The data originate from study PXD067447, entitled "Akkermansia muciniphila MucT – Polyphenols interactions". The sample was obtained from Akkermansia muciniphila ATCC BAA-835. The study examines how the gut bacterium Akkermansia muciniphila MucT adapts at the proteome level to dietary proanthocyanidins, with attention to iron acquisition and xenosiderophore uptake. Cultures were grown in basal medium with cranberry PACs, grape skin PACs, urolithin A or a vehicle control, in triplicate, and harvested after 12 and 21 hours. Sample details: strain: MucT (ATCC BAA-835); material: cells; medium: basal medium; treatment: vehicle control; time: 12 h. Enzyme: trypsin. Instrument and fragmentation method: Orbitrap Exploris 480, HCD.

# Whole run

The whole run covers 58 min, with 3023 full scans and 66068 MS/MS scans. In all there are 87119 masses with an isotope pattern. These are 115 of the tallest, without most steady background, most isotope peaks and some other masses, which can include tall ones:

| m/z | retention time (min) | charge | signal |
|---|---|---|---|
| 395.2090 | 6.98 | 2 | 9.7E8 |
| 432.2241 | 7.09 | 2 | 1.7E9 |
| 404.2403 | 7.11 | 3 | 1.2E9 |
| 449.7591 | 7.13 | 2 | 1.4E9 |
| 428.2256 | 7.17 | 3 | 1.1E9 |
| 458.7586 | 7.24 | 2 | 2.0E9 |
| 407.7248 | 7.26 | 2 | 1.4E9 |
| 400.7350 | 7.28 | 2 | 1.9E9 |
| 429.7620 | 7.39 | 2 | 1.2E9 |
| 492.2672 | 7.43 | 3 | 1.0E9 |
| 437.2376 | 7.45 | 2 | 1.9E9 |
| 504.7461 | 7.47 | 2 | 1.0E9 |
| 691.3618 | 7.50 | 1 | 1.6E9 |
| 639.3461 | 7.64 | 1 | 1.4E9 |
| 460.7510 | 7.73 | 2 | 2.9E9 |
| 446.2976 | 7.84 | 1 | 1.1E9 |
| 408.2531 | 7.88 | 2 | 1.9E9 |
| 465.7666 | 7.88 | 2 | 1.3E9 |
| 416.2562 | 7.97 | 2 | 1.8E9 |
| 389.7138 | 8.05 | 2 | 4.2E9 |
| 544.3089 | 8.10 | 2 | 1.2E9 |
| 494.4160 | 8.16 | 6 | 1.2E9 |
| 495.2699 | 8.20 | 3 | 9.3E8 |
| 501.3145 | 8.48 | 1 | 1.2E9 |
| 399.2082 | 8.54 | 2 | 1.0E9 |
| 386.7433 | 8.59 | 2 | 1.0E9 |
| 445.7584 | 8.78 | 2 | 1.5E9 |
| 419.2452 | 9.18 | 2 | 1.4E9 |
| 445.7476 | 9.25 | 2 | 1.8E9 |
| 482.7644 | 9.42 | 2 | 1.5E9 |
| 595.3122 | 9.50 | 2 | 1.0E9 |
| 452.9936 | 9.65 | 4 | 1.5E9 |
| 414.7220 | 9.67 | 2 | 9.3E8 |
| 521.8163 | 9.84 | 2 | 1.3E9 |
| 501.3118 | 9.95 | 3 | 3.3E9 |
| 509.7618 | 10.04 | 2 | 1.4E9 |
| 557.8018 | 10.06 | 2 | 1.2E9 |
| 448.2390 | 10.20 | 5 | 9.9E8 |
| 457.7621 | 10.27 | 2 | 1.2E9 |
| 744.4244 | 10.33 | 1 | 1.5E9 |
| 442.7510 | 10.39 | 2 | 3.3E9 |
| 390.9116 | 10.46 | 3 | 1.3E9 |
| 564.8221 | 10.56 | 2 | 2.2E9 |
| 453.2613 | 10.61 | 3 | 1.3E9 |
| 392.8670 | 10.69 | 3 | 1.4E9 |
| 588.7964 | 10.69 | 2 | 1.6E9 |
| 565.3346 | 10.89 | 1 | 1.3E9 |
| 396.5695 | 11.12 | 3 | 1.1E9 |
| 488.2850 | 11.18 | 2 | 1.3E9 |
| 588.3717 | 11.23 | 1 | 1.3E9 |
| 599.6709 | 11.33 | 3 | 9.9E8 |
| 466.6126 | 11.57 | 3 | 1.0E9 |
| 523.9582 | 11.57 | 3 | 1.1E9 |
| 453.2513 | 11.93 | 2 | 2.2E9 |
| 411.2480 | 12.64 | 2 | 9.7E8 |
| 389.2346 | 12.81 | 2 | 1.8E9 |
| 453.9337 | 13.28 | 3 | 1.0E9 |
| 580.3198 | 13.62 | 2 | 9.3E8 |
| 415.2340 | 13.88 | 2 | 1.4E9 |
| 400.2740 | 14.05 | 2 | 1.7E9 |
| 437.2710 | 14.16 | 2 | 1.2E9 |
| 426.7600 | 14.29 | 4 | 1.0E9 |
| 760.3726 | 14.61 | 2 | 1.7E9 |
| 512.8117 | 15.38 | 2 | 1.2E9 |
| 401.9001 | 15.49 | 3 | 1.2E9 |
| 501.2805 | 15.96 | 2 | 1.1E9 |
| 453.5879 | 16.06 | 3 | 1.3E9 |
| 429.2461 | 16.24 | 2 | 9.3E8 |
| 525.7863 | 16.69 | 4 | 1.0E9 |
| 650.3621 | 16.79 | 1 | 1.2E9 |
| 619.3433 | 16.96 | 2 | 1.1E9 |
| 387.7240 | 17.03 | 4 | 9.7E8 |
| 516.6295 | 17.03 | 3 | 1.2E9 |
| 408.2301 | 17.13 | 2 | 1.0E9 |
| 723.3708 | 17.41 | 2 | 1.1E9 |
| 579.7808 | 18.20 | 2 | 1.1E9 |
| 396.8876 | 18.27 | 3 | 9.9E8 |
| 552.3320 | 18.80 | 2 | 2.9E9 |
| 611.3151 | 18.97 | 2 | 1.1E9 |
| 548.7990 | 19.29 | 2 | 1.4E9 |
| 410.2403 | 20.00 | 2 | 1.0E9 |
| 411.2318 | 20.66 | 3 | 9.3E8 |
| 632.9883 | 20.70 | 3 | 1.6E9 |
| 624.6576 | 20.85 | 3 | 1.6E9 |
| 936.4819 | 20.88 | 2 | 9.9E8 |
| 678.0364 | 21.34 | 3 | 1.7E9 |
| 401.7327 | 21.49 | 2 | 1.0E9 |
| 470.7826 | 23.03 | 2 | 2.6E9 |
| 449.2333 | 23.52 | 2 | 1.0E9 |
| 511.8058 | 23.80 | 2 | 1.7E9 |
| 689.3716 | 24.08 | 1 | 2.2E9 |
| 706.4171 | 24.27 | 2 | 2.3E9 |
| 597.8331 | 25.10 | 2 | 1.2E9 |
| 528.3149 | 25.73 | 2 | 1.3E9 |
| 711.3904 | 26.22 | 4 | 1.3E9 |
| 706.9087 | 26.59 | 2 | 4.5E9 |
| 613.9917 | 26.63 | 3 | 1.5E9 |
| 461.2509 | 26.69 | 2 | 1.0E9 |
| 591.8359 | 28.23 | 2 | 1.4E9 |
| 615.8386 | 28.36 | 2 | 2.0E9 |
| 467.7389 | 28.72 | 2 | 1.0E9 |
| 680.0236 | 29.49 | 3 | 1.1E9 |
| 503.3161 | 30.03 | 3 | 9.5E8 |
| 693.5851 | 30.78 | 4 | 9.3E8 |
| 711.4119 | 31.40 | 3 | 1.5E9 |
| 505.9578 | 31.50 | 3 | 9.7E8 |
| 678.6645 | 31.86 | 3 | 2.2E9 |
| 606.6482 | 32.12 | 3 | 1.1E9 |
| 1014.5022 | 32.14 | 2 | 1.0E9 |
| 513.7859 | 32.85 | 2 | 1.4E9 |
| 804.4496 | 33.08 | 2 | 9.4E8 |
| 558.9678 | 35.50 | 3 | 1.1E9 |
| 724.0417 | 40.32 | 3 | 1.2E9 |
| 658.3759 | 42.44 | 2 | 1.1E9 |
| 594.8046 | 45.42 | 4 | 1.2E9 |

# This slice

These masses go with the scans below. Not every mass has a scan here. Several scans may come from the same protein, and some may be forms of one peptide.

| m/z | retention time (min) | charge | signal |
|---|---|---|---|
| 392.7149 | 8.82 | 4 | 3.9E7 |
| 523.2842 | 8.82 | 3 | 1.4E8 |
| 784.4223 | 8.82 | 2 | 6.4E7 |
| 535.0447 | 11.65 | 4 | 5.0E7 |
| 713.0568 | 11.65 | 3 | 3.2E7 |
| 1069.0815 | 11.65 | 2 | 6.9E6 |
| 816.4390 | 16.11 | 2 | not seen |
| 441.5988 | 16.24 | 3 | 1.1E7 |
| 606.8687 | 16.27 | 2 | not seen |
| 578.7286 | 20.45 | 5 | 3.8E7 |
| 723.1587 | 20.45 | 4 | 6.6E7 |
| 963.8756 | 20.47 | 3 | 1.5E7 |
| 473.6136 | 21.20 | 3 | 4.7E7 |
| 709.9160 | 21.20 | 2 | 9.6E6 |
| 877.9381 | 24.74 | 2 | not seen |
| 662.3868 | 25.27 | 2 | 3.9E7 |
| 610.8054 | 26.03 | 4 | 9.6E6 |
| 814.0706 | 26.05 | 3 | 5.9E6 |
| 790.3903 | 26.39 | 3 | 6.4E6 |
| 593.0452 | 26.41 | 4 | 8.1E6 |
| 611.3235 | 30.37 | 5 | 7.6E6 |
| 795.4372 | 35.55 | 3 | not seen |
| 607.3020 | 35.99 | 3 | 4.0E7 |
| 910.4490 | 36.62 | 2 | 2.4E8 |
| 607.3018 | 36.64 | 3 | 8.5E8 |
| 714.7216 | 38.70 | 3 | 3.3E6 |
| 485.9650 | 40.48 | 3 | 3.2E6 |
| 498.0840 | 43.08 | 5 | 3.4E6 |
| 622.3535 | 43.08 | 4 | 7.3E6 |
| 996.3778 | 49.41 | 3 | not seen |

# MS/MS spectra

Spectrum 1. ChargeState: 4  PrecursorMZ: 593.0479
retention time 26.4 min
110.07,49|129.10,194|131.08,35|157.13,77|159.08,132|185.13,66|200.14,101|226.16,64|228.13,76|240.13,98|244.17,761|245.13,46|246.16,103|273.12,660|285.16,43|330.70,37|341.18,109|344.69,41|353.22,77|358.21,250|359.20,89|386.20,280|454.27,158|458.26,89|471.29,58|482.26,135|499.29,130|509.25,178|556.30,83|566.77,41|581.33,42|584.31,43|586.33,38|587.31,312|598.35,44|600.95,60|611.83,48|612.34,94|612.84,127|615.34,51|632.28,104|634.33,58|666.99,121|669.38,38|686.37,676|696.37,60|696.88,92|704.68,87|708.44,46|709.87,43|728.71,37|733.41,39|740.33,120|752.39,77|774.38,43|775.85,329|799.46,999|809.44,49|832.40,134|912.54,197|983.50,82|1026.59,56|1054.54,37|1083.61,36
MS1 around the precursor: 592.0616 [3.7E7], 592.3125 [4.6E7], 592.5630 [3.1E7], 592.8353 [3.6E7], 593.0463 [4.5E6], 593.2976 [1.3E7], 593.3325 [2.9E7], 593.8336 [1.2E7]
Explained peaks: {"509.25": "y9^2", "566.77": "y10^2", "632.28": "y11^2", "740.33": "y13^2", "775.85": "y14^2", "832.40": "y15^2", "600.95": "y16^3", "666.99": "y18^3", "704.68": "y19^3", "245.13": "y2-NH3", "386.20": "y6-H2O^2", "240.13": "b2-H2O", "353.22": "b3-H2O", "344.69": "b6-H2O^2", "110.07": "immonium H"}
Candidate: EKLPTHIACIMDGNGRWANSR [0.90]
Likely co-fragmented peptide: TGNILVEVDPK (2+, m/z 592.83): b2 159.08, y2 244.17, b3 273.12, y3 359.20, y4 458.26, b5 499.29, y5 587.31, b6 598.35, y6 686.37, y7 799.46, y8 912.54, y9 1026.59, y10 1083.61

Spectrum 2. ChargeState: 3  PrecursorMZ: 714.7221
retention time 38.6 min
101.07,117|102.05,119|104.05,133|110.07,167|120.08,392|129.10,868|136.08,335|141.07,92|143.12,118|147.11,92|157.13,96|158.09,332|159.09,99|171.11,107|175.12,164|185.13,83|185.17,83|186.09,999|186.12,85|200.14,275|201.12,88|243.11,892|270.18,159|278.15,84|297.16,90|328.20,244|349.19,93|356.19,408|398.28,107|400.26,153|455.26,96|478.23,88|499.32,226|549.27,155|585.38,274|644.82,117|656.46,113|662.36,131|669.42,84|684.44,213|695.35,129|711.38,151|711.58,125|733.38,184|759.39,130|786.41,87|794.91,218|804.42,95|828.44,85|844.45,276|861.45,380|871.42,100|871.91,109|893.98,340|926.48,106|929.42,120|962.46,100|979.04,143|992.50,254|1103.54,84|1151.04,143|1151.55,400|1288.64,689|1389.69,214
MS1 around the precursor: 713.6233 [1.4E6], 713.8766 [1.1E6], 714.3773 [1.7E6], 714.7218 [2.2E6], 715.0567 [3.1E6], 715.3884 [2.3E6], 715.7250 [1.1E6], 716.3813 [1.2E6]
Explained peaks: {"147.11": "y1", "278.15": "y2", "349.19": "y3", "478.23": "y4", "549.27": "y5", "662.36": "y6", "733.38": "y7", "804.42": "y8", "861.45": "y9", "992.50": "y10", "1288.64": "y13", "644.82": "y13^2", "1389.69": "y14", "695.35": "y14^2", "759.39": "y15^2", "794.91": "y16^2", "844.45": "y17^2", "893.98": "y18^2", "979.04": "y20^2", "186.09": "b2", "243.11": "b3", "356.19": "b4", "455.26": "b5", "129.10": "y1-H2O", "1103.54": "y11-NH3", "158.09": "a2", "328.20": "a4", "143.12": "int GI-CO", "157.13": "int AL-CO", "171.11": "int GI", "185.13": "int AL", "200.14": "int AK", "270.18": "int GIV", "297.16": "int PAQ", "398.28": "int VVAK", "400.26": "int VAKT", "101.07": "immonium Q", "102.05": "immonium E", "104.05": "immonium M"}
Candidate: NAGIVVAKTPAQMGAALAEAMK [0.99]

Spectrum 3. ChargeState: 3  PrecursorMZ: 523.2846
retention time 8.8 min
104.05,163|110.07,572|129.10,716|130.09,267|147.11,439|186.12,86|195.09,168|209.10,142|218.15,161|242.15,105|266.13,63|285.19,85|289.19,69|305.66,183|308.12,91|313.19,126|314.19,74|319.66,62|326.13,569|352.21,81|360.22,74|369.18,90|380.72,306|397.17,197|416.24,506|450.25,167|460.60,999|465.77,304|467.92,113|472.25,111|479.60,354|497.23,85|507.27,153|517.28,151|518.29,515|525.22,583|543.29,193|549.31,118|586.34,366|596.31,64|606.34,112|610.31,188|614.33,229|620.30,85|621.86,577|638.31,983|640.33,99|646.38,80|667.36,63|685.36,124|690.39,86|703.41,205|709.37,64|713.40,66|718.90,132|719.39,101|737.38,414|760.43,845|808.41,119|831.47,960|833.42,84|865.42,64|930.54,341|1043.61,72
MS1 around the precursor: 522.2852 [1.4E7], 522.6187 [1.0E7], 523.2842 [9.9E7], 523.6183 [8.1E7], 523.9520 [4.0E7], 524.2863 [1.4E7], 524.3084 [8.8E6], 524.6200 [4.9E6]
Explained peaks: {"147.11": "y1", "218.15": "y2", "289.19": "y3", "360.22": "y4", "518.29": "y6", "646.38": "y7", "703.41": "y8", "352.21": "y8^2", "760.43": "y9", "380.72": "y9^2", "831.47": "y10", "416.24": "y10^2", "930.54": "y11", "465.77": "y11^2", "1043.61": "y12", "586.34": "y14^2", "621.86": "y15^2", "690.39": "y16^2", "460.60": "y16^3", "718.90": "y17^2", "479.60": "y17^3", "326.13": "b3", "397.17": "b4", "525.22": "b6", "638.31": "b7", "319.66": "b7^2", "737.38": "b8", "808.41": "b9", "640.33": "b15^2", "129.10": "y1-H2O", "130.09": "y1-NH3", "549.31": "y13-NH3^2", "308.12": "b3-H2O", "497.23": "a6", "610.31": "a7", "517.28": "parent-H2O^3", "186.12": "int GK", "195.09": "int GH", "209.10": "int HA", "242.15": "int GAI", "266.13": "int GHA", "313.19": "int AGAI", "104.05": "immonium M", "110.07": "immonium H"}
Candidate: MGHAGAIVAGGKGTAAAK [0.99]

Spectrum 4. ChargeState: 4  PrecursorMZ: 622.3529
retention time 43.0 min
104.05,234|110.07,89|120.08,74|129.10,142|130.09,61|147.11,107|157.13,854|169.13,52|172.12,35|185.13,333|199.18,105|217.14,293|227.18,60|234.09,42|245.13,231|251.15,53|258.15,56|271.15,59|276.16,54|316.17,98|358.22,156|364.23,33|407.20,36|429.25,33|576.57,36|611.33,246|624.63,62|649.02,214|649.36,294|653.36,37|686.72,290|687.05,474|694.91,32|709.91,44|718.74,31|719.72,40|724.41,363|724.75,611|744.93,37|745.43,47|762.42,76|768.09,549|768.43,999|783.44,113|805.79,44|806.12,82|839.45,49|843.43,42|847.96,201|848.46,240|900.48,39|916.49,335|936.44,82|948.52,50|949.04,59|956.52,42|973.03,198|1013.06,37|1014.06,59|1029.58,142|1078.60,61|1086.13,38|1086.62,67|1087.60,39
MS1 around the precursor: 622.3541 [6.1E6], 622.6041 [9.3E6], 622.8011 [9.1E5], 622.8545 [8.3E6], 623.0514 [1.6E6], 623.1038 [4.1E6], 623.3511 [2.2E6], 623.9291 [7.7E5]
Explained peaks: {"147.11": "y1", "276.16": "y2", "407.20": "y3", "653.36": "y10^2", "709.91": "y11^2", "783.44": "y12^2", "847.96": "y13^2", "916.49": "y14^2", "611.33": "y14^3", "973.03": "y15^2", "649.02": "y15^3", "1029.58": "y16^2", "686.72": "y16^3", "724.41": "y17^3", "768.09": "y18^3", "805.79": "y19^3", "185.13": "b2", "316.17": "b3", "429.25": "b4", "129.10": "y1-H2O", "130.09": "y1-NH3", "258.15": "y2-H2O", "839.45": "y13-NH3^2", "157.13": "a2", "199.18": "int LL-CO", "217.14": "int LM-CO", "227.18": "int LL", "245.13": "int LM", "251.15": "int LH", "358.22": "int LML", "364.23": "int LLH", "104.05": "immonium M", "110.07": "immonium H", "120.08": "immonium F", "649.36": "y15^3 M+1", "687.05": "y16^3 M+1", "724.75": "y17^3 M+1", "768.43": "y18^3 M+1", "806.12": "y19^3 M+1", "848.46": "y13^2 M+1"}
Candidate: ALMLLLHEFLKKRLNQMMEK [0.99]

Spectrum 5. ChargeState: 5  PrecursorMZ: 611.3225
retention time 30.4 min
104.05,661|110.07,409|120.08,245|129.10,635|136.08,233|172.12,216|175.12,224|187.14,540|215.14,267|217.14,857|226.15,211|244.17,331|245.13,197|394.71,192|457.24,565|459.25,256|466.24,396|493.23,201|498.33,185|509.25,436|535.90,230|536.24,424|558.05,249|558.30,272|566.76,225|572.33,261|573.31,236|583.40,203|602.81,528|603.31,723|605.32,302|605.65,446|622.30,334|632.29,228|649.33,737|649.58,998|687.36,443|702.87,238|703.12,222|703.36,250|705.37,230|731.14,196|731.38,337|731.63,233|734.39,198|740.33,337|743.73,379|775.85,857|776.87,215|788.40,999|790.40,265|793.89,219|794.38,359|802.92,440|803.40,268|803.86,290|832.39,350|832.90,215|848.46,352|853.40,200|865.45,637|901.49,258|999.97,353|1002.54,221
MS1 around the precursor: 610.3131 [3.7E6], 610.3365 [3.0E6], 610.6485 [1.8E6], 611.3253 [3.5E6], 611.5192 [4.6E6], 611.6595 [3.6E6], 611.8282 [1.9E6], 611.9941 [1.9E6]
Compared with scan 1, this peptide measures about 683.41 Da heavier. Shared peaks include scan 1's y9^2, y10^2, y11^2, y13^2, y14^2 and y15^2.
Explained peaks: {"175.12": "y1", "509.25": "y9^2", "566.76": "y10^2", "632.29": "y11^2", "740.33": "y13^2", "775.85": "y14^2", "832.39": "y15^2", "999.97": "y18^2", "790.40": "y21^3", "865.45": "y23^3", "245.13": "b2", "217.14": "a2", "104.05": "immonium M", "110.07": "immonium H"}
Candidate: MLTIPKEKLPTHIACIMDGNGRWANSR [0.90]

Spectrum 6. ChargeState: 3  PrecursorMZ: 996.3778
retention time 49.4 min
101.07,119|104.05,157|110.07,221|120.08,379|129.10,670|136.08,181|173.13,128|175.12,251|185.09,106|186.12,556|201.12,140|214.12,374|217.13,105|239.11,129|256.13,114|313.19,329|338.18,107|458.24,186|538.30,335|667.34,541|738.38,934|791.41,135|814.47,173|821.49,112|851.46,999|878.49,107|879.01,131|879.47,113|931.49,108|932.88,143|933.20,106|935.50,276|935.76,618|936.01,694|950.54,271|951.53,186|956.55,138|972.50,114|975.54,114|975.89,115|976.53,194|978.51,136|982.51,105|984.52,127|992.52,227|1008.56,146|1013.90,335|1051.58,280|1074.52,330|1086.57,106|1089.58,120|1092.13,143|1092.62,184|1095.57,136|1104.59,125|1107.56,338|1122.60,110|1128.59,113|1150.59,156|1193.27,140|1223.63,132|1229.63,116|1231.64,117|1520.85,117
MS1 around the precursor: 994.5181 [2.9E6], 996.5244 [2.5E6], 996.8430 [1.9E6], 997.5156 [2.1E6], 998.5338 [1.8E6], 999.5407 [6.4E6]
Explained peaks: none
Candidate: no reliable match

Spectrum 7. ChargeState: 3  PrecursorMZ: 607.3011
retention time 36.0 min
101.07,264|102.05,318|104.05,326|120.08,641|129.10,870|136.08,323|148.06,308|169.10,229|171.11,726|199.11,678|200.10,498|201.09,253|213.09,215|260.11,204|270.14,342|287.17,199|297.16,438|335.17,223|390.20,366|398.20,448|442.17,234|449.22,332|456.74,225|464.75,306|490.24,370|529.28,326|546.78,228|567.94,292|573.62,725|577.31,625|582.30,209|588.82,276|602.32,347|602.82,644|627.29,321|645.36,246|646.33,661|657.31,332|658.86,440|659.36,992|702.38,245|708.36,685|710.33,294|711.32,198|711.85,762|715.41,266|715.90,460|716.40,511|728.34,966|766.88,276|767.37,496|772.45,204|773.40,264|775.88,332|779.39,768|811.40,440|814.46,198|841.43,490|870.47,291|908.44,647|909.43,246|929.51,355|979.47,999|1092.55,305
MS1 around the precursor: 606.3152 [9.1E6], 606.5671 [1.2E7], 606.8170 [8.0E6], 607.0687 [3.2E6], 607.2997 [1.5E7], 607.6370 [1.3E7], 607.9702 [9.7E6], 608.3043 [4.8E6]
Explained peaks: {"335.17": "y3", "449.22": "y4", "577.31": "y5", "708.36": "y6", "779.39": "y7", "390.20": "y7^2", "908.44": "y8", "979.47": "y9", "490.24": "y9^2", "1092.55": "y10", "546.78": "y10^2", "582.30": "y11^2", "646.33": "y13^2", "711.85": "y14^2", "775.88": "y15^2", "811.40": "y16^2", "573.62": "y17^3", "199.11": "b2", "270.14": "b3", "398.20": "b4", "657.31": "b7", "728.34": "b8", "841.43": "b9", "766.88": "y15-H2O^2", "767.37": "y15-NH3^2", "710.33": "b8-H2O", "711.32": "b8-NH3", "171.11": "a2", "169.10": "int PA", "200.10": "int AQ", "201.09": "int AE", "260.11": "int QM", "297.16": "int PAQ", "101.07": "immonium Q", "102.05": "immonium E", "104.05": "immonium M"}
Candidate: TPAQMGAALAEAMKNKGM [0.99]

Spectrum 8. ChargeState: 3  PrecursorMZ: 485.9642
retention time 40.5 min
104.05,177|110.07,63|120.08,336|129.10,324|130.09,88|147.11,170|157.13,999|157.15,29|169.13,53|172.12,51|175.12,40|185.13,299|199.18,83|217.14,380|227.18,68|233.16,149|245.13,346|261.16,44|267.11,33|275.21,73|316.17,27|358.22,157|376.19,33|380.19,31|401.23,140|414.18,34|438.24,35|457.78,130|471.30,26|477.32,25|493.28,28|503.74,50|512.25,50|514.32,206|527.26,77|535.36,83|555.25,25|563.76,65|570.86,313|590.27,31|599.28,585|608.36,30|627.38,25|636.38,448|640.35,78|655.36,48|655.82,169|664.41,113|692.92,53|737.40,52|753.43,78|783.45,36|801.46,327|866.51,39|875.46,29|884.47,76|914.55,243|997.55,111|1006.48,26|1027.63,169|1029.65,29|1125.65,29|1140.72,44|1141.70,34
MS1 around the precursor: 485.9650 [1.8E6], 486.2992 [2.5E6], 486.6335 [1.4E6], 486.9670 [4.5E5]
Against scan 4, the neutral mass is about 1030.51 Da lighter. The peaks in common include scan 4's b2, b3 and y1. Moved by the same mass, divided by the ion's charge: scan 4's y14^2 to 401.23 (y6^2 here), y15^2 to 457.78 (y7^2 here), y16^2 to 514.32 (y8^2 here).
Explained peaks: {"147.11": "y1", "275.21": "y2", "535.36": "y4", "664.41": "y5", "801.46": "y6", "401.23": "y6^2", "914.55": "y7", "457.78": "y7^2", "1027.63": "y8", "514.32": "y8^2", "1140.72": "y9", "570.86": "y9^2", "636.38": "y10^2", "692.92": "y11^2", "185.13": "b2", "316.17": "b3", "129.10": "y1-H2O", "130.09": "y1-NH3", "783.45": "y6-H2O", "627.38": "y10-H2O^2", "157.13": "a2", "199.18": "int LL-CO", "217.14": "int LM-CO", "227.18": "int LL", "233.16": "int FL-CO", "245.13": "int LM", "261.16": "int FL", "267.11": "int HE", "358.22": "int LML", "380.19": "int LHE", "414.18": "int HEF", "471.30": "int LMLL", "477.32": "int LLLH", "527.26": "int LHEF", "104.05": "immonium M", "110.07": "immonium H", "120.08": "immonium F"}
Candidate: ALMLLLHEFLKK [0.95] / ALMILLHEFLKK [0.05]
The sequence fits with Ile and with Leu.

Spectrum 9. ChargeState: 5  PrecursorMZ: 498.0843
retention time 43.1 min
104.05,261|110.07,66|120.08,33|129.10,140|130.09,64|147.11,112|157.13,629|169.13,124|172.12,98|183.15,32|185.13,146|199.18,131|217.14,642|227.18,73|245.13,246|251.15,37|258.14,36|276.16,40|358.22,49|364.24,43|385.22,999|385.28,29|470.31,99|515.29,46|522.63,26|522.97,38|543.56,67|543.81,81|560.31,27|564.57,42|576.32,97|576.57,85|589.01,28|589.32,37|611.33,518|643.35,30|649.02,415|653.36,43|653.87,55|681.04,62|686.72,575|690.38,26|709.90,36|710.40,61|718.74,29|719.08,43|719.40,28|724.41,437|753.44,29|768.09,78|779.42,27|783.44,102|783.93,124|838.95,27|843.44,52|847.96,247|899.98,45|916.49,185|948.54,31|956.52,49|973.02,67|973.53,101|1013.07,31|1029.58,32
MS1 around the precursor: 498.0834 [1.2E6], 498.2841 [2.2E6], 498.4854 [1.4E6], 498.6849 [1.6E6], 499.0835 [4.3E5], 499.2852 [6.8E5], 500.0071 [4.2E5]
The same neutral mass as scan 4, at another charge and at about the same time. The peaks in common include that scan's y14^2, y14^3, y15^2, y15^3, y16^2, y16^3, y17^3 and y18^3.
Explained peaks: {"147.11": "y1", "276.16": "y2", "589.32": "y9^2", "653.36": "y10^2", "709.90": "y11^2", "783.44": "y12^2", "522.63": "y12^3", "847.96": "y13^2", "916.49": "y14^2", "611.33": "y14^3", "973.02": "y15^2", "649.02": "y15^3", "1029.58": "y16^2", "686.72": "y16^3", "724.41": "y17^3", "768.09": "y18^3", "185.13": "b2", "129.10": "y1-H2O", "130.09": "y1-NH3", "258.14": "y2-H2O", "838.95": "y13-H2O^2", "157.13": "a2", "199.18": "int LL-CO", "217.14": "int LM-CO", "227.18": "int LL", "245.13": "int LM", "251.15": "int LH", "358.22": "int LML", "364.24": "int LLH", "104.05": "immonium M", "110.07": "immonium H", "120.08": "immonium F", "522.97": "y12^3 M+1", "653.87": "y10^2 M+1", "710.40": "y11^2 M+1", "973.53": "y15^2 M+1"}
Candidate: ALMLLLHEFLKKRLNQMMEK [0.99]

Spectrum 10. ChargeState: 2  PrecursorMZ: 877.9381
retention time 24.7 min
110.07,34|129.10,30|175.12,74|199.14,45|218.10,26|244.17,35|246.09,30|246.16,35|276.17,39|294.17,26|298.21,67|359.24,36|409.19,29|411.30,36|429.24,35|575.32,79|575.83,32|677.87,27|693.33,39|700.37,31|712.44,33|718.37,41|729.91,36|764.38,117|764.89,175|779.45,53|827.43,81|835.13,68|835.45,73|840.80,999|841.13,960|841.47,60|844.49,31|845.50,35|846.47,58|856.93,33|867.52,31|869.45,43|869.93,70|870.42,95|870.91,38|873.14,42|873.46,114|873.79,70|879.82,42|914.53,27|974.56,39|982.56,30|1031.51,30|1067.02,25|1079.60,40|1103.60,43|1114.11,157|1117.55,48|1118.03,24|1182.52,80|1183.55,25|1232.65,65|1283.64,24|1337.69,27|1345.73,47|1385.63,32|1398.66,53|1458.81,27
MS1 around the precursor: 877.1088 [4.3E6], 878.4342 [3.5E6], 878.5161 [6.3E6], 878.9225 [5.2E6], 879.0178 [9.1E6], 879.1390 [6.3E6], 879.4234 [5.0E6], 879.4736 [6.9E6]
Explained peaks: {"175.12": "y1", "110.07": "immonium H"}
Candidate: EKLPTHIACIMDGNGR [0.50] / KELPTHIACIMDGNGR [0.05]
These differ by one swap of neighbours.
Likely co-fragmented peptide: VVVLLEEKKLTEEAR (2+, m/z 878.52): b2 199.14, y2 246.16, b3 298.21, b4 411.30, y6 718.37, y7 846.47, y8 974.56, y9 1103.60, y10 1232.65, y11 1345.73, y12 1458.81

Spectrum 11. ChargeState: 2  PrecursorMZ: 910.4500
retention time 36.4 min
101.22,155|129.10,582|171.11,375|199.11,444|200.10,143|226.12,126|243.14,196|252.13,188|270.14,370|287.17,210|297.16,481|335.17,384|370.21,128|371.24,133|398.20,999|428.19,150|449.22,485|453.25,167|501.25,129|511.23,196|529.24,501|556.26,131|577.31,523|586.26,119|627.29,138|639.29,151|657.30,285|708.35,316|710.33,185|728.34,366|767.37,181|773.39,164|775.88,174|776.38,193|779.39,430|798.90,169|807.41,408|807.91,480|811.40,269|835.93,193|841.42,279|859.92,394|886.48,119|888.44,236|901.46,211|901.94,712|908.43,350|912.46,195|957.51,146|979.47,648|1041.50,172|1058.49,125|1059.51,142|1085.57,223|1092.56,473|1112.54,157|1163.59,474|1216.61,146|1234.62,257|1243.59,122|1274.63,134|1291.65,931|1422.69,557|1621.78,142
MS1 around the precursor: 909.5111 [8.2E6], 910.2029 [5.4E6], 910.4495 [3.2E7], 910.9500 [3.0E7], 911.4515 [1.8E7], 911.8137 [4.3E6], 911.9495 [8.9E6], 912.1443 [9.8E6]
Same neutral mass as scan 7, at another charge and at about the same time. Shared peaks include scan 7's y5, y6, y7, y8, y9, y10, y15^2 and y16^2.
Explained peaks: {"335.17": "y3", "449.22": "y4", "577.31": "y5", "708.35": "y6", "779.39": "y7", "908.43": "y8", "979.47": "y9", "1092.56": "y10", "1163.59": "y11", "1234.62": "y12", "1291.65": "y13", "1422.69": "y14", "775.88": "y15^2", "1621.78": "y16", "811.40": "y16^2", "859.92": "y17^2", "199.11": "b2", "270.14": "b3", "398.20": "b4", "529.24": "b5", "586.26": "b6", "657.30": "b7", "728.34": "b8", "841.42": "b9", "912.46": "b10", "1041.50": "b11", "1112.54": "b12", "1243.59": "b13", "807.41": "b16^2", "835.93": "b17^2", "1216.61": "y12-H2O", "1274.63": "y13-NH3", "767.37": "y15-NH3^2", "252.13": "b3-H2O", "511.23": "b5-H2O", "639.29": "b7-H2O", "710.33": "b8-H2O", "798.90": "b16-NH3^2", "171.11": "a2", "370.21": "a4", "501.25": "a5", "901.94": "parent-NH3^2", "200.10": "int AQ", "243.14": "int KN", "297.16": "int PAQ", "371.24": "int KNK", "428.19": "int PAQM", "556.26": "int PAQMGA", "776.38": "y15^2 M+1", "807.91": "b16^2 M+1"}
Candidate: TPAQMGAALAEAMKNKGM [0.99]

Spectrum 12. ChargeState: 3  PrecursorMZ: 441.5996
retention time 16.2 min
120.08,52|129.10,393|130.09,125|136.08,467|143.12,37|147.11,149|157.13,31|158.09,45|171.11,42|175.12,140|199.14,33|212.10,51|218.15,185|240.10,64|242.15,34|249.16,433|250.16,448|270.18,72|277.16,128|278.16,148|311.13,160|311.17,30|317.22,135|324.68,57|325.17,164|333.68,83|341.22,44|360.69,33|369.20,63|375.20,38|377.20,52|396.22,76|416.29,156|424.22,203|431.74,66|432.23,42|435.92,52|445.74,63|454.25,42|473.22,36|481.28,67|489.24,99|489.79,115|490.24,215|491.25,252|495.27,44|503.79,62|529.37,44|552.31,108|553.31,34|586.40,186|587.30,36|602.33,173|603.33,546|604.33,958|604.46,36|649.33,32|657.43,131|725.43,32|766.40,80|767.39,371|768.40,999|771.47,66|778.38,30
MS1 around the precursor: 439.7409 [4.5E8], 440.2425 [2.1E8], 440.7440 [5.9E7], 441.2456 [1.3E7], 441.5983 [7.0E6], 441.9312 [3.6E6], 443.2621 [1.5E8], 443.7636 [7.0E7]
Explained peaks: {"147.11": "y1", "218.15": "y2", "317.22": "y3", "416.29": "y4", "529.37": "y5", "586.40": "y6", "657.43": "y7", "771.47": "y8", "240.10": "b2", "311.13": "b3", "424.22": "b4", "552.31": "b5", "333.68": "b6^2", "369.20": "b7^2", "454.25": "b9^2", "503.79": "b10^2", "129.10": "y1-H2O", "130.09": "y1-NH3", "649.33": "b6-NH3", "324.68": "b6-H2O^2", "325.17": "b6-NH3^2", "360.69": "b7-NH3^2", "445.74": "b9-NH3^2", "495.27": "b10-NH3^2", "212.10": "a2", "396.22": "a4", "435.92": "parent-NH3^3", "242.15": "int AGI", "270.18": "int GIV", "341.22": "int AGIV"}
Candidate: QE[-18.0106]ALKNAGIVVAK [0.85]

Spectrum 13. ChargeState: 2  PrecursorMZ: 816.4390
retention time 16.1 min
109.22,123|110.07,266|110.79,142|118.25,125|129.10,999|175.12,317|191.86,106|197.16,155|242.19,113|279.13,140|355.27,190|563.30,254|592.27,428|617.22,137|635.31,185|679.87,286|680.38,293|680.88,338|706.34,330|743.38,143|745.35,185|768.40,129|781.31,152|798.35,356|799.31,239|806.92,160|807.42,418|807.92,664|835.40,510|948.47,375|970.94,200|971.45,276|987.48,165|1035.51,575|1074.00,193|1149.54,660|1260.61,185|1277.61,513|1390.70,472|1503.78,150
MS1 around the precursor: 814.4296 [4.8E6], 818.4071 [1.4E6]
Explained peaks: {"175.12": "y1", "635.31": "y6", "706.34": "y7", "835.40": "y8", "948.47": "y9", "1035.51": "y10", "1149.54": "y11", "1277.61": "y12", "1390.70": "y13", "1503.78": "y14", "242.19": "b2", "355.27": "b3", "743.38": "y14-H2O^2", "807.42": "parent-H2O^2", "807.92": "parent-NH3^2"}
Candidate: KLLQNSLEATSGNTR [0.99]

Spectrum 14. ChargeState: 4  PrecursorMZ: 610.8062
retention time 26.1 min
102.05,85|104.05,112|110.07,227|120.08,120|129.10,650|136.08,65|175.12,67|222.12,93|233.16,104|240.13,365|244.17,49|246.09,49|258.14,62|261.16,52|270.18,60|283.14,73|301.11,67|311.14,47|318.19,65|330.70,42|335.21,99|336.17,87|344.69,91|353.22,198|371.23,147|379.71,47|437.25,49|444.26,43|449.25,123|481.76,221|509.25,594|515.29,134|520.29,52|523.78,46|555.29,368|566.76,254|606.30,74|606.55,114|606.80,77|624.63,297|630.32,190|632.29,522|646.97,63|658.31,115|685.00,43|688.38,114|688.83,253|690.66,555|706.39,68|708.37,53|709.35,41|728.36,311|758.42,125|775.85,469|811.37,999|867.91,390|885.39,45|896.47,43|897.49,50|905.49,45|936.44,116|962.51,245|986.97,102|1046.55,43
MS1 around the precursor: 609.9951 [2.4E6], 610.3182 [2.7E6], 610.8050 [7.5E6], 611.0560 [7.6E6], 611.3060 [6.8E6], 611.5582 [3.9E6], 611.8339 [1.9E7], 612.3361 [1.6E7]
Against scan 1, the neutral mass is about 71.03 Da heavier. Recurring here: that scan's y9^2, y10^2 and y11^2. Shifted by that mass, divided by the ion's charge: that scan's y13^2 to 775.85, y14^2 to 811.37, y15^2 to 867.91, y16^3 to 624.63, y18^3 to 690.66.
Explained peaks: {"175.12": "y1", "509.25": "y9^2", "566.76": "y10^2", "632.29": "y11^2", "688.83": "y12^2", "775.85": "y13^2", "811.37": "y14^2", "867.91": "y15^2", "936.44": "y16^2", "624.63": "y16^3", "986.97": "y17^2", "658.31": "y17^3", "690.66": "y18^3", "728.36": "y19^3", "258.14": "b2", "371.23": "b3", "706.39": "b6", "240.13": "b2-H2O", "353.22": "b3-H2O", "688.38": "b6-H2O", "344.69": "b6-H2O^2", "1046.55": "b9-H2O", "523.78": "b9-H2O^2", "102.05": "a1", "606.30": "parent-H2O^4", "606.55": "parent-NH3^4", "246.09": "int AC[+71.0371]", "336.17": "int PTH", "449.25": "int LPTH", "520.29": "int PTHIA", "104.05": "immonium M", "110.07": "immonium H", "606.80": "parent-NH3^4 M+1"}
Candidate: EKLPTHIAC[+71.0371]IMDGNGRWANSR [0.90]

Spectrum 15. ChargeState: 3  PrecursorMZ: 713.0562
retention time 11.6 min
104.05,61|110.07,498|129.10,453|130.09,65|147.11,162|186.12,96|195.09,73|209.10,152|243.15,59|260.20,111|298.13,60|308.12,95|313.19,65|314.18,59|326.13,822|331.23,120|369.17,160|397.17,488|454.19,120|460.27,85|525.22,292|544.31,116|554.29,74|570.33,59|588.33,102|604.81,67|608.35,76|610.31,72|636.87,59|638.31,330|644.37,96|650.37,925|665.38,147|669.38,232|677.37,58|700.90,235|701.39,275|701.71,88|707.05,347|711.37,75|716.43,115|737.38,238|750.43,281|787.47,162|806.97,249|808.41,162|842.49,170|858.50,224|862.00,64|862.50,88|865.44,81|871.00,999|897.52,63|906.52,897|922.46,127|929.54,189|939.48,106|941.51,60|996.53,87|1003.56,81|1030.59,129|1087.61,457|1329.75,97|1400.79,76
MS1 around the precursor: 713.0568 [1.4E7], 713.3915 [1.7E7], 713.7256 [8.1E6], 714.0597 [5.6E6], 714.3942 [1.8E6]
Compared with scan 3, this peptide measures about 569.31 Da heavier. The peaks in common include scan 3's b3, b4, b6, b7, b8, b9 and y1. Shifted by that mass, divided by the ion's charge: scan 3's y2 to 787.47 (y7 here), y3 to 858.50 (y8 here), y4 to 929.54 (y9 here), y6 to 1087.61 (y11 here), y8^2 to 636.87 (y13^2 here).
Explained peaks: {"147.11": "y1", "260.20": "y2", "331.23": "y3", "460.27": "y4", "588.33": "y5", "716.43": "y6", "787.47": "y7", "858.50": "y8", "929.54": "y9", "1030.59": "y10", "1087.61": "y11", "544.31": "y11^2", "608.35": "y12^2", "636.87": "y13^2", "1329.75": "y14", "665.38": "y14^2", "1400.79": "y15", "700.90": "y15^2", "750.43": "y16^2", "806.97": "y17^2", "842.49": "y18^2", "871.00": "y19^2", "906.52": "y20^2", "650.37": "y21^3", "1003.56": "y22^2", "669.38": "y22^3", "326.13": "b3", "397.17": "b4", "454.19": "b5", "525.22": "b6", "638.31": "b7", "737.38": "b8", "808.41": "b9", "865.44": "b10", "922.46": "b11", "554.29": "b13^2", "604.81": "b14^2", "711.37": "b17^2", "939.48": "b21^2", "129.10": "y1-H2O", "130.09": "y1-NH3", "570.33": "y5-H2O", "862.00": "y19-H2O^2", "862.50": "y19-NH3^2", "897.52": "y20-H2O^2", "308.12": "b3-H2O", "298.13": "a3", "369.17": "a4", "610.31": "a7", "707.05": "parent-H2O^3", "186.12": "int GK", "195.09": "int GH", "209.10": "int HA", "243.15": "int GGK", "313.19": "int AGAI", "314.18": "int AGGK", "104.05": "immonium M", "110.07": "immonium H"}
Candidate: MGHAGAIVAGGKGTAAAKQEALK [0.99]

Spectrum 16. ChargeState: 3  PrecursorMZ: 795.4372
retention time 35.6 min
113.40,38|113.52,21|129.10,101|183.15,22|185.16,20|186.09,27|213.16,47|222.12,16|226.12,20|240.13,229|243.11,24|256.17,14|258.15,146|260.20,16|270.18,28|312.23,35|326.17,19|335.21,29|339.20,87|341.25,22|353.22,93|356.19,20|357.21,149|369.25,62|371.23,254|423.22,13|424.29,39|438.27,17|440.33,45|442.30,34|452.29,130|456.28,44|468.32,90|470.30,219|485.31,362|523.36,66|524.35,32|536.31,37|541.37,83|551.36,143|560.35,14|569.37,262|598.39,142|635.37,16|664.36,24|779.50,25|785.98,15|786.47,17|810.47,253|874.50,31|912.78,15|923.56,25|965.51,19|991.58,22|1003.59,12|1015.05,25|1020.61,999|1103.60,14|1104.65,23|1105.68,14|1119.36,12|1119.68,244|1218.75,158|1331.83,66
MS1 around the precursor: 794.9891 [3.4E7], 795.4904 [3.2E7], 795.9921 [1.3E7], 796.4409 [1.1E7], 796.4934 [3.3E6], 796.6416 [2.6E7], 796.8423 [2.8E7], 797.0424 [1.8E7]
Against scan 2, the neutral mass is about 242.15 Da heavier. Shared peaks include that scan's b2, b3 and b4. Shifted by that mass, divided by the ion's charge: that scan's y9 to 1103.60 (y11 here), y17^2 to 965.51 (y19^2 here), y18^2 to 1015.05 (y20^2 here).
Explained peaks: {"1103.60": "y11", "965.51": "y19^2", "1015.05": "y20^2", "186.09": "b2", "243.11": "b3", "356.19": "b4", "129.10": "y1-H2O", "536.31": "b6-H2O"}
Candidate: NAGIVVAKTPAQMGAALAEAMKNK [0.60]
Likely co-fragmented peptide: EKIVVPIPDIPQLK (2+, m/z 794.99): b2 258.15, y2 260.20, b3 371.23, b4 470.30, y4 485.31, b5 569.37, y5 598.39, b7 779.50, y7 810.47, y8 923.56, b9 991.58, y9 1020.61, y10 1119.68, y11 1218.75, y12 1331.83

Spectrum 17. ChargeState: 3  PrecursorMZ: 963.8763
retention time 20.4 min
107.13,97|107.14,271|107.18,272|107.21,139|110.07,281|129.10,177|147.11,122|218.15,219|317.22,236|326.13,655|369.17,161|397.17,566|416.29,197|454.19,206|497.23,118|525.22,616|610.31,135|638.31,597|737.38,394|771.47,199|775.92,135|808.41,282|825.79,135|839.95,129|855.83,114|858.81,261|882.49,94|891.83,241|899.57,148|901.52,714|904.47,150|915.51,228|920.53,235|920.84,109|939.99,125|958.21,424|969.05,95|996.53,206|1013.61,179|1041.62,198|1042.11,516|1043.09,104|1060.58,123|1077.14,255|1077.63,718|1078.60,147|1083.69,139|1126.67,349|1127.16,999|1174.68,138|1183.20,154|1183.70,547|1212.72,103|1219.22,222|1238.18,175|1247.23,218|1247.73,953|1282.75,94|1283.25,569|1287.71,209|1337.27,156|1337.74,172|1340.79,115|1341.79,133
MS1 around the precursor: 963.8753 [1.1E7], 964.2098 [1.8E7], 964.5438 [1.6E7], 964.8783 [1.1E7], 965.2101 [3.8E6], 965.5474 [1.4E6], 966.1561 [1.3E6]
Relative to scan 15, this peptide measures about 752.46 Da heavier. Shared peaks include scan 15's b3, b4, b5, b6, b7, b8, b9 and y1. Moved by the same mass, divided by the ion's charge: scan 15's y3 to 1083.69 (y11 here), y4 to 1212.72 (y12 here), y5 to 1340.79 (y13 here), y11^2 to 920.53 (y19^2 here), y17^2 to 1183.20 (y25^2 here).
Explained peaks: {"147.11": "y1", "218.15": "y2", "317.22": "y3", "416.29": "y4", "771.47": "y8", "899.57": "y9", "1083.69": "y11", "1212.72": "y12", "1340.79": "y13", "920.53": "y19^2", "1183.20": "y25^2", "1247.23": "y27^2", "1282.75": "y28^2", "326.13": "b3", "397.17": "b4", "454.19": "b5", "525.22": "b6", "638.31": "b7", "737.38": "b8", "808.41": "b9", "129.10": "y1-H2O", "1174.68": "y25-NH3^2", "369.17": "a4", "497.23": "a6", "610.31": "a7", "958.21": "parent-NH3^3", "110.07": "immonium H", "1341.79": "y13 M+1"}
Candidate: MGHAGAIVAGGKGTAAAKQEALKNAGIVVAK [0.99]

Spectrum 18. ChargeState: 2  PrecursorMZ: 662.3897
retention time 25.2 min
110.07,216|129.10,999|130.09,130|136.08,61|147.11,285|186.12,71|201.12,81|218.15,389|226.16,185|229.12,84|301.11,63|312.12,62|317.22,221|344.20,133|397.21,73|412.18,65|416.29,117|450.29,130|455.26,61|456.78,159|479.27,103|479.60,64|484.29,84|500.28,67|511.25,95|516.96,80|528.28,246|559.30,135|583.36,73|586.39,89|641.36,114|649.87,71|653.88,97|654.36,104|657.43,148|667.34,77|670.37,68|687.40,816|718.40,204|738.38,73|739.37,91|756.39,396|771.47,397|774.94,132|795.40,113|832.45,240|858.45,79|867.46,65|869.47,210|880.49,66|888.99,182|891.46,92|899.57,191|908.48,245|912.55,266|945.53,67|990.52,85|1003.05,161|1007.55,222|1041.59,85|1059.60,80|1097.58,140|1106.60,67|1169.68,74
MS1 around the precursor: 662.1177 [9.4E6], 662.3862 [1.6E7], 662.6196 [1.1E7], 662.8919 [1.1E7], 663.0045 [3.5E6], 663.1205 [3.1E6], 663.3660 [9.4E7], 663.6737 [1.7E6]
Compared with scan 12, the neutral mass is about 0.99 Da heavier. Recurring here: scan 12's y1, y2, y3, y4, y6, y7 and y8. Moved by the same mass: that scan's b3 to 312.12.
Explained peaks: {"147.11": "y1", "218.15": "y2", "317.22": "y3", "416.29": "y4", "586.39": "y6", "657.43": "y7", "771.47": "y8", "899.57": "y9", "450.29": "y9^2", "312.12": "b3", "667.34": "b6", "738.38": "b7", "795.40": "b8", "908.48": "b9", "1007.55": "b10", "129.10": "y1-H2O", "130.09": "y1-NH3", "201.12": "y2-NH3", "891.46": "b9-NH3", "990.52": "b10-NH3", "880.49": "a9", "653.88": "parent-NH3^2"}
Candidate: [-17.0265]-QEALKNAGIVVAK [0.99]
Likely co-fragmented peptide: KGENVIDILDLHEKEPKPVRGMK (4+, m/z 662.12): b2 186.12, b5 528.28, b6 641.36, y6 687.40, b7 756.39, b8 869.47, y8 912.55, y9 1041.59, b10 1097.58, y10 1169.68

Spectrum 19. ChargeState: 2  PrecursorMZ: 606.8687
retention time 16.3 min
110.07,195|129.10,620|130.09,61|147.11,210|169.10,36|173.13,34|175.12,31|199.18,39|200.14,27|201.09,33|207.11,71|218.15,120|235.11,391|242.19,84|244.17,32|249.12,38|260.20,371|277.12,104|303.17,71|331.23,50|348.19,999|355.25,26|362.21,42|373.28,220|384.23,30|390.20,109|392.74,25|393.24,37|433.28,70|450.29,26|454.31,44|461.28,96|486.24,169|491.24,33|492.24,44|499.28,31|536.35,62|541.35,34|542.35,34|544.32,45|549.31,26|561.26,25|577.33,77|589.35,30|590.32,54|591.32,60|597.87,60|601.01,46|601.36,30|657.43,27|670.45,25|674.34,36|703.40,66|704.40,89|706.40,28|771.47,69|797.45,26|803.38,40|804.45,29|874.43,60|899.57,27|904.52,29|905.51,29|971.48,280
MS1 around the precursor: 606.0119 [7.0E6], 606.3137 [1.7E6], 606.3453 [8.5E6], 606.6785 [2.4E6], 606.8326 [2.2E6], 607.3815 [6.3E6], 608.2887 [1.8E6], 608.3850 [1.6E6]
Relative to scan 17, the neutral mass is about 1676.88 Da lighter. Shared peaks include that scan's y1, y2, y8 and y9.
Explained peaks: {"147.11": "y1", "218.15": "y2", "657.43": "y7", "771.47": "y8", "899.57": "y9", "450.29": "y9^2", "542.35": "y11^2", "201.09": "b2", "797.45": "b8", "129.10": "y1-H2O", "130.09": "y1-NH3", "200.14": "y2-H2O", "597.87": "parent-H2O^2"}
Candidate: EALKNAGIVVAK [0.90]

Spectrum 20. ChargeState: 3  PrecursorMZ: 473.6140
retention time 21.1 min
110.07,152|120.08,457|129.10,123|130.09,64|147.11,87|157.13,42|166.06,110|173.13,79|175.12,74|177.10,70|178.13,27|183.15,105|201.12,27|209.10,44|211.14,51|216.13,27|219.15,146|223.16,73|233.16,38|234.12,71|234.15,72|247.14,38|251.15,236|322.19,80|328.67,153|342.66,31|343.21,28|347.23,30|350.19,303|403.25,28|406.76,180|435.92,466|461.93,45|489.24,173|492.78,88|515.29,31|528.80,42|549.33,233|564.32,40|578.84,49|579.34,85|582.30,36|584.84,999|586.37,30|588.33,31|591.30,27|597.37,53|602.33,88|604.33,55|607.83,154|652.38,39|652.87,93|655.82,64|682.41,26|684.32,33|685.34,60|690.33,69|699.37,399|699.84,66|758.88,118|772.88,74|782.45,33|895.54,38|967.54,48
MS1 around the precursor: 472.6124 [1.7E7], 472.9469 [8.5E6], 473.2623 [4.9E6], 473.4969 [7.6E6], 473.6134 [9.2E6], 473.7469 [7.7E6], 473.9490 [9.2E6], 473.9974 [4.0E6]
Explained peaks: {"175.12": "y1", "343.21": "y3", "406.76": "y7^2", "492.78": "y9^2", "549.33": "y10^2", "584.84": "y11^2", "435.92": "y12^3", "251.15": "b2", "322.19": "b3", "682.41": "y6-NH3", "967.54": "y9-NH3", "223.16": "a2", "110.07": "immonium H"}
Candidate: LHAIGDLSRIPAR [0.65] / LHAIGDLSRLPAR [0.30]
The sequence fits with Ile and with Leu.

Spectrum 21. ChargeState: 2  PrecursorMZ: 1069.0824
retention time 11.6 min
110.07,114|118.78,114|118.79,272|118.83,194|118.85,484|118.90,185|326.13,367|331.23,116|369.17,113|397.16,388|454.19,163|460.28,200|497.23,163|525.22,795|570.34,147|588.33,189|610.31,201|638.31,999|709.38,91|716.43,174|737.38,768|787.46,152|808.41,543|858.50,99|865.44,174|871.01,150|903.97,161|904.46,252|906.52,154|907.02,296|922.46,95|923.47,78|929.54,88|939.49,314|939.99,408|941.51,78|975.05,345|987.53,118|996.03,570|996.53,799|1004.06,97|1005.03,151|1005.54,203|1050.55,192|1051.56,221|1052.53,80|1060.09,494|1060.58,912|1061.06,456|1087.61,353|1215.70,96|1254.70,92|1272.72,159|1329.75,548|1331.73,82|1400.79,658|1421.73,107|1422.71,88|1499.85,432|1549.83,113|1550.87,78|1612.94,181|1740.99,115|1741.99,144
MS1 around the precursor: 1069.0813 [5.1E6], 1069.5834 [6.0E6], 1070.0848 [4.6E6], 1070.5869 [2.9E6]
The same neutral mass as scan 15, in a different charge state and at about the same time. Recurring here: scan 15's y7, y8, y9, y11, y14, y15, y19^2 and y20^2.
Explained peaks: {"331.23": "y3", "460.28": "y4", "588.33": "y5", "716.43": "y6", "787.46": "y7", "858.50": "y8", "929.54": "y9", "1087.61": "y11", "1215.70": "y12", "1272.72": "y13", "1329.75": "y14", "1400.79": "y15", "1499.85": "y16", "1612.94": "y17", "1740.99": "y19", "871.01": "y19^2", "906.52": "y20^2", "975.05": "y21^2", "326.13": "b3", "397.16": "b4", "454.19": "b5", "525.22": "b6", "638.31": "b7", "737.38": "b8", "808.41": "b9", "865.44": "b10", "922.46": "b11", "1050.55": "b12", "1421.73": "b17", "1549.83": "b18", "903.97": "b20^2", "939.49": "b21^2", "996.03": "b22^2", "987.53": "b22-NH3^2", "369.17": "a4", "497.23": "a6", "610.31": "a7", "709.38": "a8", "1060.09": "parent-H2O^2", "1060.58": "parent-NH3^2", "110.07": "immonium H", "904.46": "b20^2 M+1", "907.02": "y20^2 M+1", "939.99": "b21^2 M+1", "996.53": "b22^2 M+1", "1051.56": "b12 M+1", "1741.99": "y19 M+1"}
Candidate: MGHAGAIVAGGKGTAAAKQEALK [0.99]

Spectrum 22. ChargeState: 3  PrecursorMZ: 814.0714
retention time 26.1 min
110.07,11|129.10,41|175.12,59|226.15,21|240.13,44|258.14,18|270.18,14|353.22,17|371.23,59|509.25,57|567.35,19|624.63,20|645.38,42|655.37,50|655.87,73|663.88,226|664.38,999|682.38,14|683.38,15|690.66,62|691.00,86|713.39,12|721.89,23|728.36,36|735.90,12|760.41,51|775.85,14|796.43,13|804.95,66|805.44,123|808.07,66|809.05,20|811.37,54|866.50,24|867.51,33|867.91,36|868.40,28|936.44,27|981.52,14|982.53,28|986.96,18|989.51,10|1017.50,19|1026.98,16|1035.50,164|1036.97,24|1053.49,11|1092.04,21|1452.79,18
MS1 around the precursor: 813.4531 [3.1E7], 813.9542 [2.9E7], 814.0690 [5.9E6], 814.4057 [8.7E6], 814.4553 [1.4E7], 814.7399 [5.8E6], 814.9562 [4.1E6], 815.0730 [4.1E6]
Explained peaks: {"175.12": "y1", "1017.50": "y9", "509.25": "y9^2", "775.85": "y13^2", "811.37": "y14^2", "867.91": "y15^2", "936.44": "y16^2", "986.96": "y17^2", "1035.50": "y18^2", "690.66": "y18^3", "1092.04": "y19^2", "728.36": "y19^3", "258.14": "b2", "371.23": "b3", "1026.98": "y18-NH3^2", "240.13": "b2-H2O", "353.22": "b3-H2O", "808.07": "parent-H2O^3", "110.07": "immonium H", "691.00": "y18^3 M+1"}
Candidate: EKLPTHIAC[+71.0371]IMDGNGRWANSR [0.35]

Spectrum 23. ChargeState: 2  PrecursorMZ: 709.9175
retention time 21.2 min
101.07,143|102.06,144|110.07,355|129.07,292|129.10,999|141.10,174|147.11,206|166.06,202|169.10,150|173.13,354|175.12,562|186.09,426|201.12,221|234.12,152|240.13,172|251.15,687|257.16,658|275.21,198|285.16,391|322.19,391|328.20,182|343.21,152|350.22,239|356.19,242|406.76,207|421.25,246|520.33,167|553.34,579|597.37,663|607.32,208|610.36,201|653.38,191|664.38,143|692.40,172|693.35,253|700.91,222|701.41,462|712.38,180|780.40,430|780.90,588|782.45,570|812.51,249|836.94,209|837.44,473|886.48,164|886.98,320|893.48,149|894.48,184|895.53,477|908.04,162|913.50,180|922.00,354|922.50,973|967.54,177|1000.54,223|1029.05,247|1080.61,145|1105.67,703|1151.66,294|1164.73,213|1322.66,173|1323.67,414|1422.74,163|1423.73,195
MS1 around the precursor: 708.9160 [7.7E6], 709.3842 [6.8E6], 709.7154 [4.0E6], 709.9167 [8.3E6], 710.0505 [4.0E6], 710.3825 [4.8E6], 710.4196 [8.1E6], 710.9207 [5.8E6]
Explained peaks: {"175.12": "y1", "343.21": "y3", "350.22": "y6^2", "812.51": "y7", "406.76": "y7^2", "653.38": "y12^2", "251.15": "b2", "322.19": "b3", "607.32": "b6", "967.54": "y9-NH3", "1080.61": "y10-NH3", "1151.66": "y11-NH3", "700.91": "parent-H2O^2", "701.41": "parent-NH3^2", "110.07": "immonium H"}
Candidate: LHAIGDLSRIPAR [0.65] / LHAIGDLSRLPAR [0.30]
The sequence fits with Ile and with Leu.
Likely co-fragmented peptide: SLNPLLANPPKGAK (2+, m/z 710.42): y1 147.11, b2 201.12, y6 597.37, y8 782.45, y9 895.53, y11 1105.67

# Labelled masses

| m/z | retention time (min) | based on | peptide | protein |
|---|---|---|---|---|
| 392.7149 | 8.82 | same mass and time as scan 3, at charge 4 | MGHAGAIVAGGKGTAAAK | sucD |
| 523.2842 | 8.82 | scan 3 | MGHAGAIVAGGKGTAAAK | sucD |
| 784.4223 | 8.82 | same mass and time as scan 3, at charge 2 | MGHAGAIVAGGKGTAAAK | sucD |
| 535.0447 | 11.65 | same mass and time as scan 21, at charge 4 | MGHAGAIVAGGKGTAAAKQEALK | sucD |
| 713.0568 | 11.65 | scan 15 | MGHAGAIVAGGKGTAAAKQEALK | sucD |
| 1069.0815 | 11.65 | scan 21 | MGHAGAIVAGGKGTAAAKQEALK | sucD |
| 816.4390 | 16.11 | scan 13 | KLLQNSLEATSGNTR | Isoprenyl transferase (B2URD3) |
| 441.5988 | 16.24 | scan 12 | QE[-18.0106]ALKNAGIVVAK | sucD |
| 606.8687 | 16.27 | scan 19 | EALKNAGIVVAK | sucD |
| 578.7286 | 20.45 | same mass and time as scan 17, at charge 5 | MGHAGAIVAGGKGTAAAKQEALKNAGIVVAK | sucD |
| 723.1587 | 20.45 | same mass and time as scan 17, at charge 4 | MGHAGAIVAGGKGTAAAKQEALKNAGIVVAK | sucD |
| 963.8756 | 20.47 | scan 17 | MGHAGAIVAGGKGTAAAKQEALKNAGIVVAK | sucD |
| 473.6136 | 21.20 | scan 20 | LHAIGDLSRIPAR (I or L uncertain) | Isoprenyl transferase (B2URD3) |
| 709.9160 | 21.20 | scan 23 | LHAIGDLSRIPAR (I or L uncertain) | Isoprenyl transferase (B2URD3) |
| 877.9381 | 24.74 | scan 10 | EKLPTHIACIMDGNGR (only a guess) | Isoprenyl transferase (B2URD3), if the peptide is right |
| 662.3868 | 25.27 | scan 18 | [-17.0265]-QEALKNAGIVVAK | sucD |
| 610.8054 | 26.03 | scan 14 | EKLPTHIAC[+71.0371]IMDGNGRWANSR | Isoprenyl transferase (B2URD3) |
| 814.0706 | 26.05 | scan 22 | EKLPTHIAC[+71.0371]IMDGNGRWANSR (only a guess) | Isoprenyl transferase (B2URD3), if the peptide is right |
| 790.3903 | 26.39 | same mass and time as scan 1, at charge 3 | EKLPTHIACIMDGNGRWANSR | Isoprenyl transferase (B2URD3) |
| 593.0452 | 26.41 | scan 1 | EKLPTHIACIMDGNGRWANSR | Isoprenyl transferase (B2URD3) |
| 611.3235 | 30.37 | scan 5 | MLTIPKEKLPTHIACIMDGNGRWANSR | Isoprenyl transferase (B2URD3) |
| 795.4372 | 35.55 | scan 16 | NAGIVVAKTPAQMGAALAEAMKNK (uncertain) | sucD, if the peptide is right |
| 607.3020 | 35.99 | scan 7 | TPAQMGAALAEAMKNKGM | sucD |
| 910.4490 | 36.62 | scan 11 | TPAQMGAALAEAMKNKGM | sucD |
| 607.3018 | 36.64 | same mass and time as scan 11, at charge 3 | TPAQMGAALAEAMKNKGM | sucD |
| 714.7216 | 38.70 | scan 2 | NAGIVVAKTPAQMGAALAEAMK | sucD |
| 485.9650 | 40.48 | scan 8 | ALMLLLHEFLKK | Isoprenyl transferase (B2URD3) |
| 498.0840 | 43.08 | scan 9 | ALMLLLHEFLKKRLNQMMEK | Isoprenyl transferase (B2URD3) |
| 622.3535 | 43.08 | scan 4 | ALMLLLHEFLKKRLNQMMEK | Isoprenyl transferase (B2URD3) |
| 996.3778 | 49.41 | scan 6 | unlabelled | - |

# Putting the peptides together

- Scans 1, 4, 5, 8, 9, 13, 14, 20 and 23: 6 peptides of Isoprenyl transferase (Amuc_1193, B2URD3). These scans cover residues 1-27, 76-95, 99-111 and 114-128 of its 238 residues. Scans 10 and 22 may belong here too.
- Scans 2, 3, 7, 11, 12, 15, 17, 18, 19 and 21: 7 peptides of Succinate--CoA ligase [ADP-forming] subunit alpha (sucD, B2UMH4). These scans cover residues 247-295 of its 295 residues. Scan 16 may belong here too.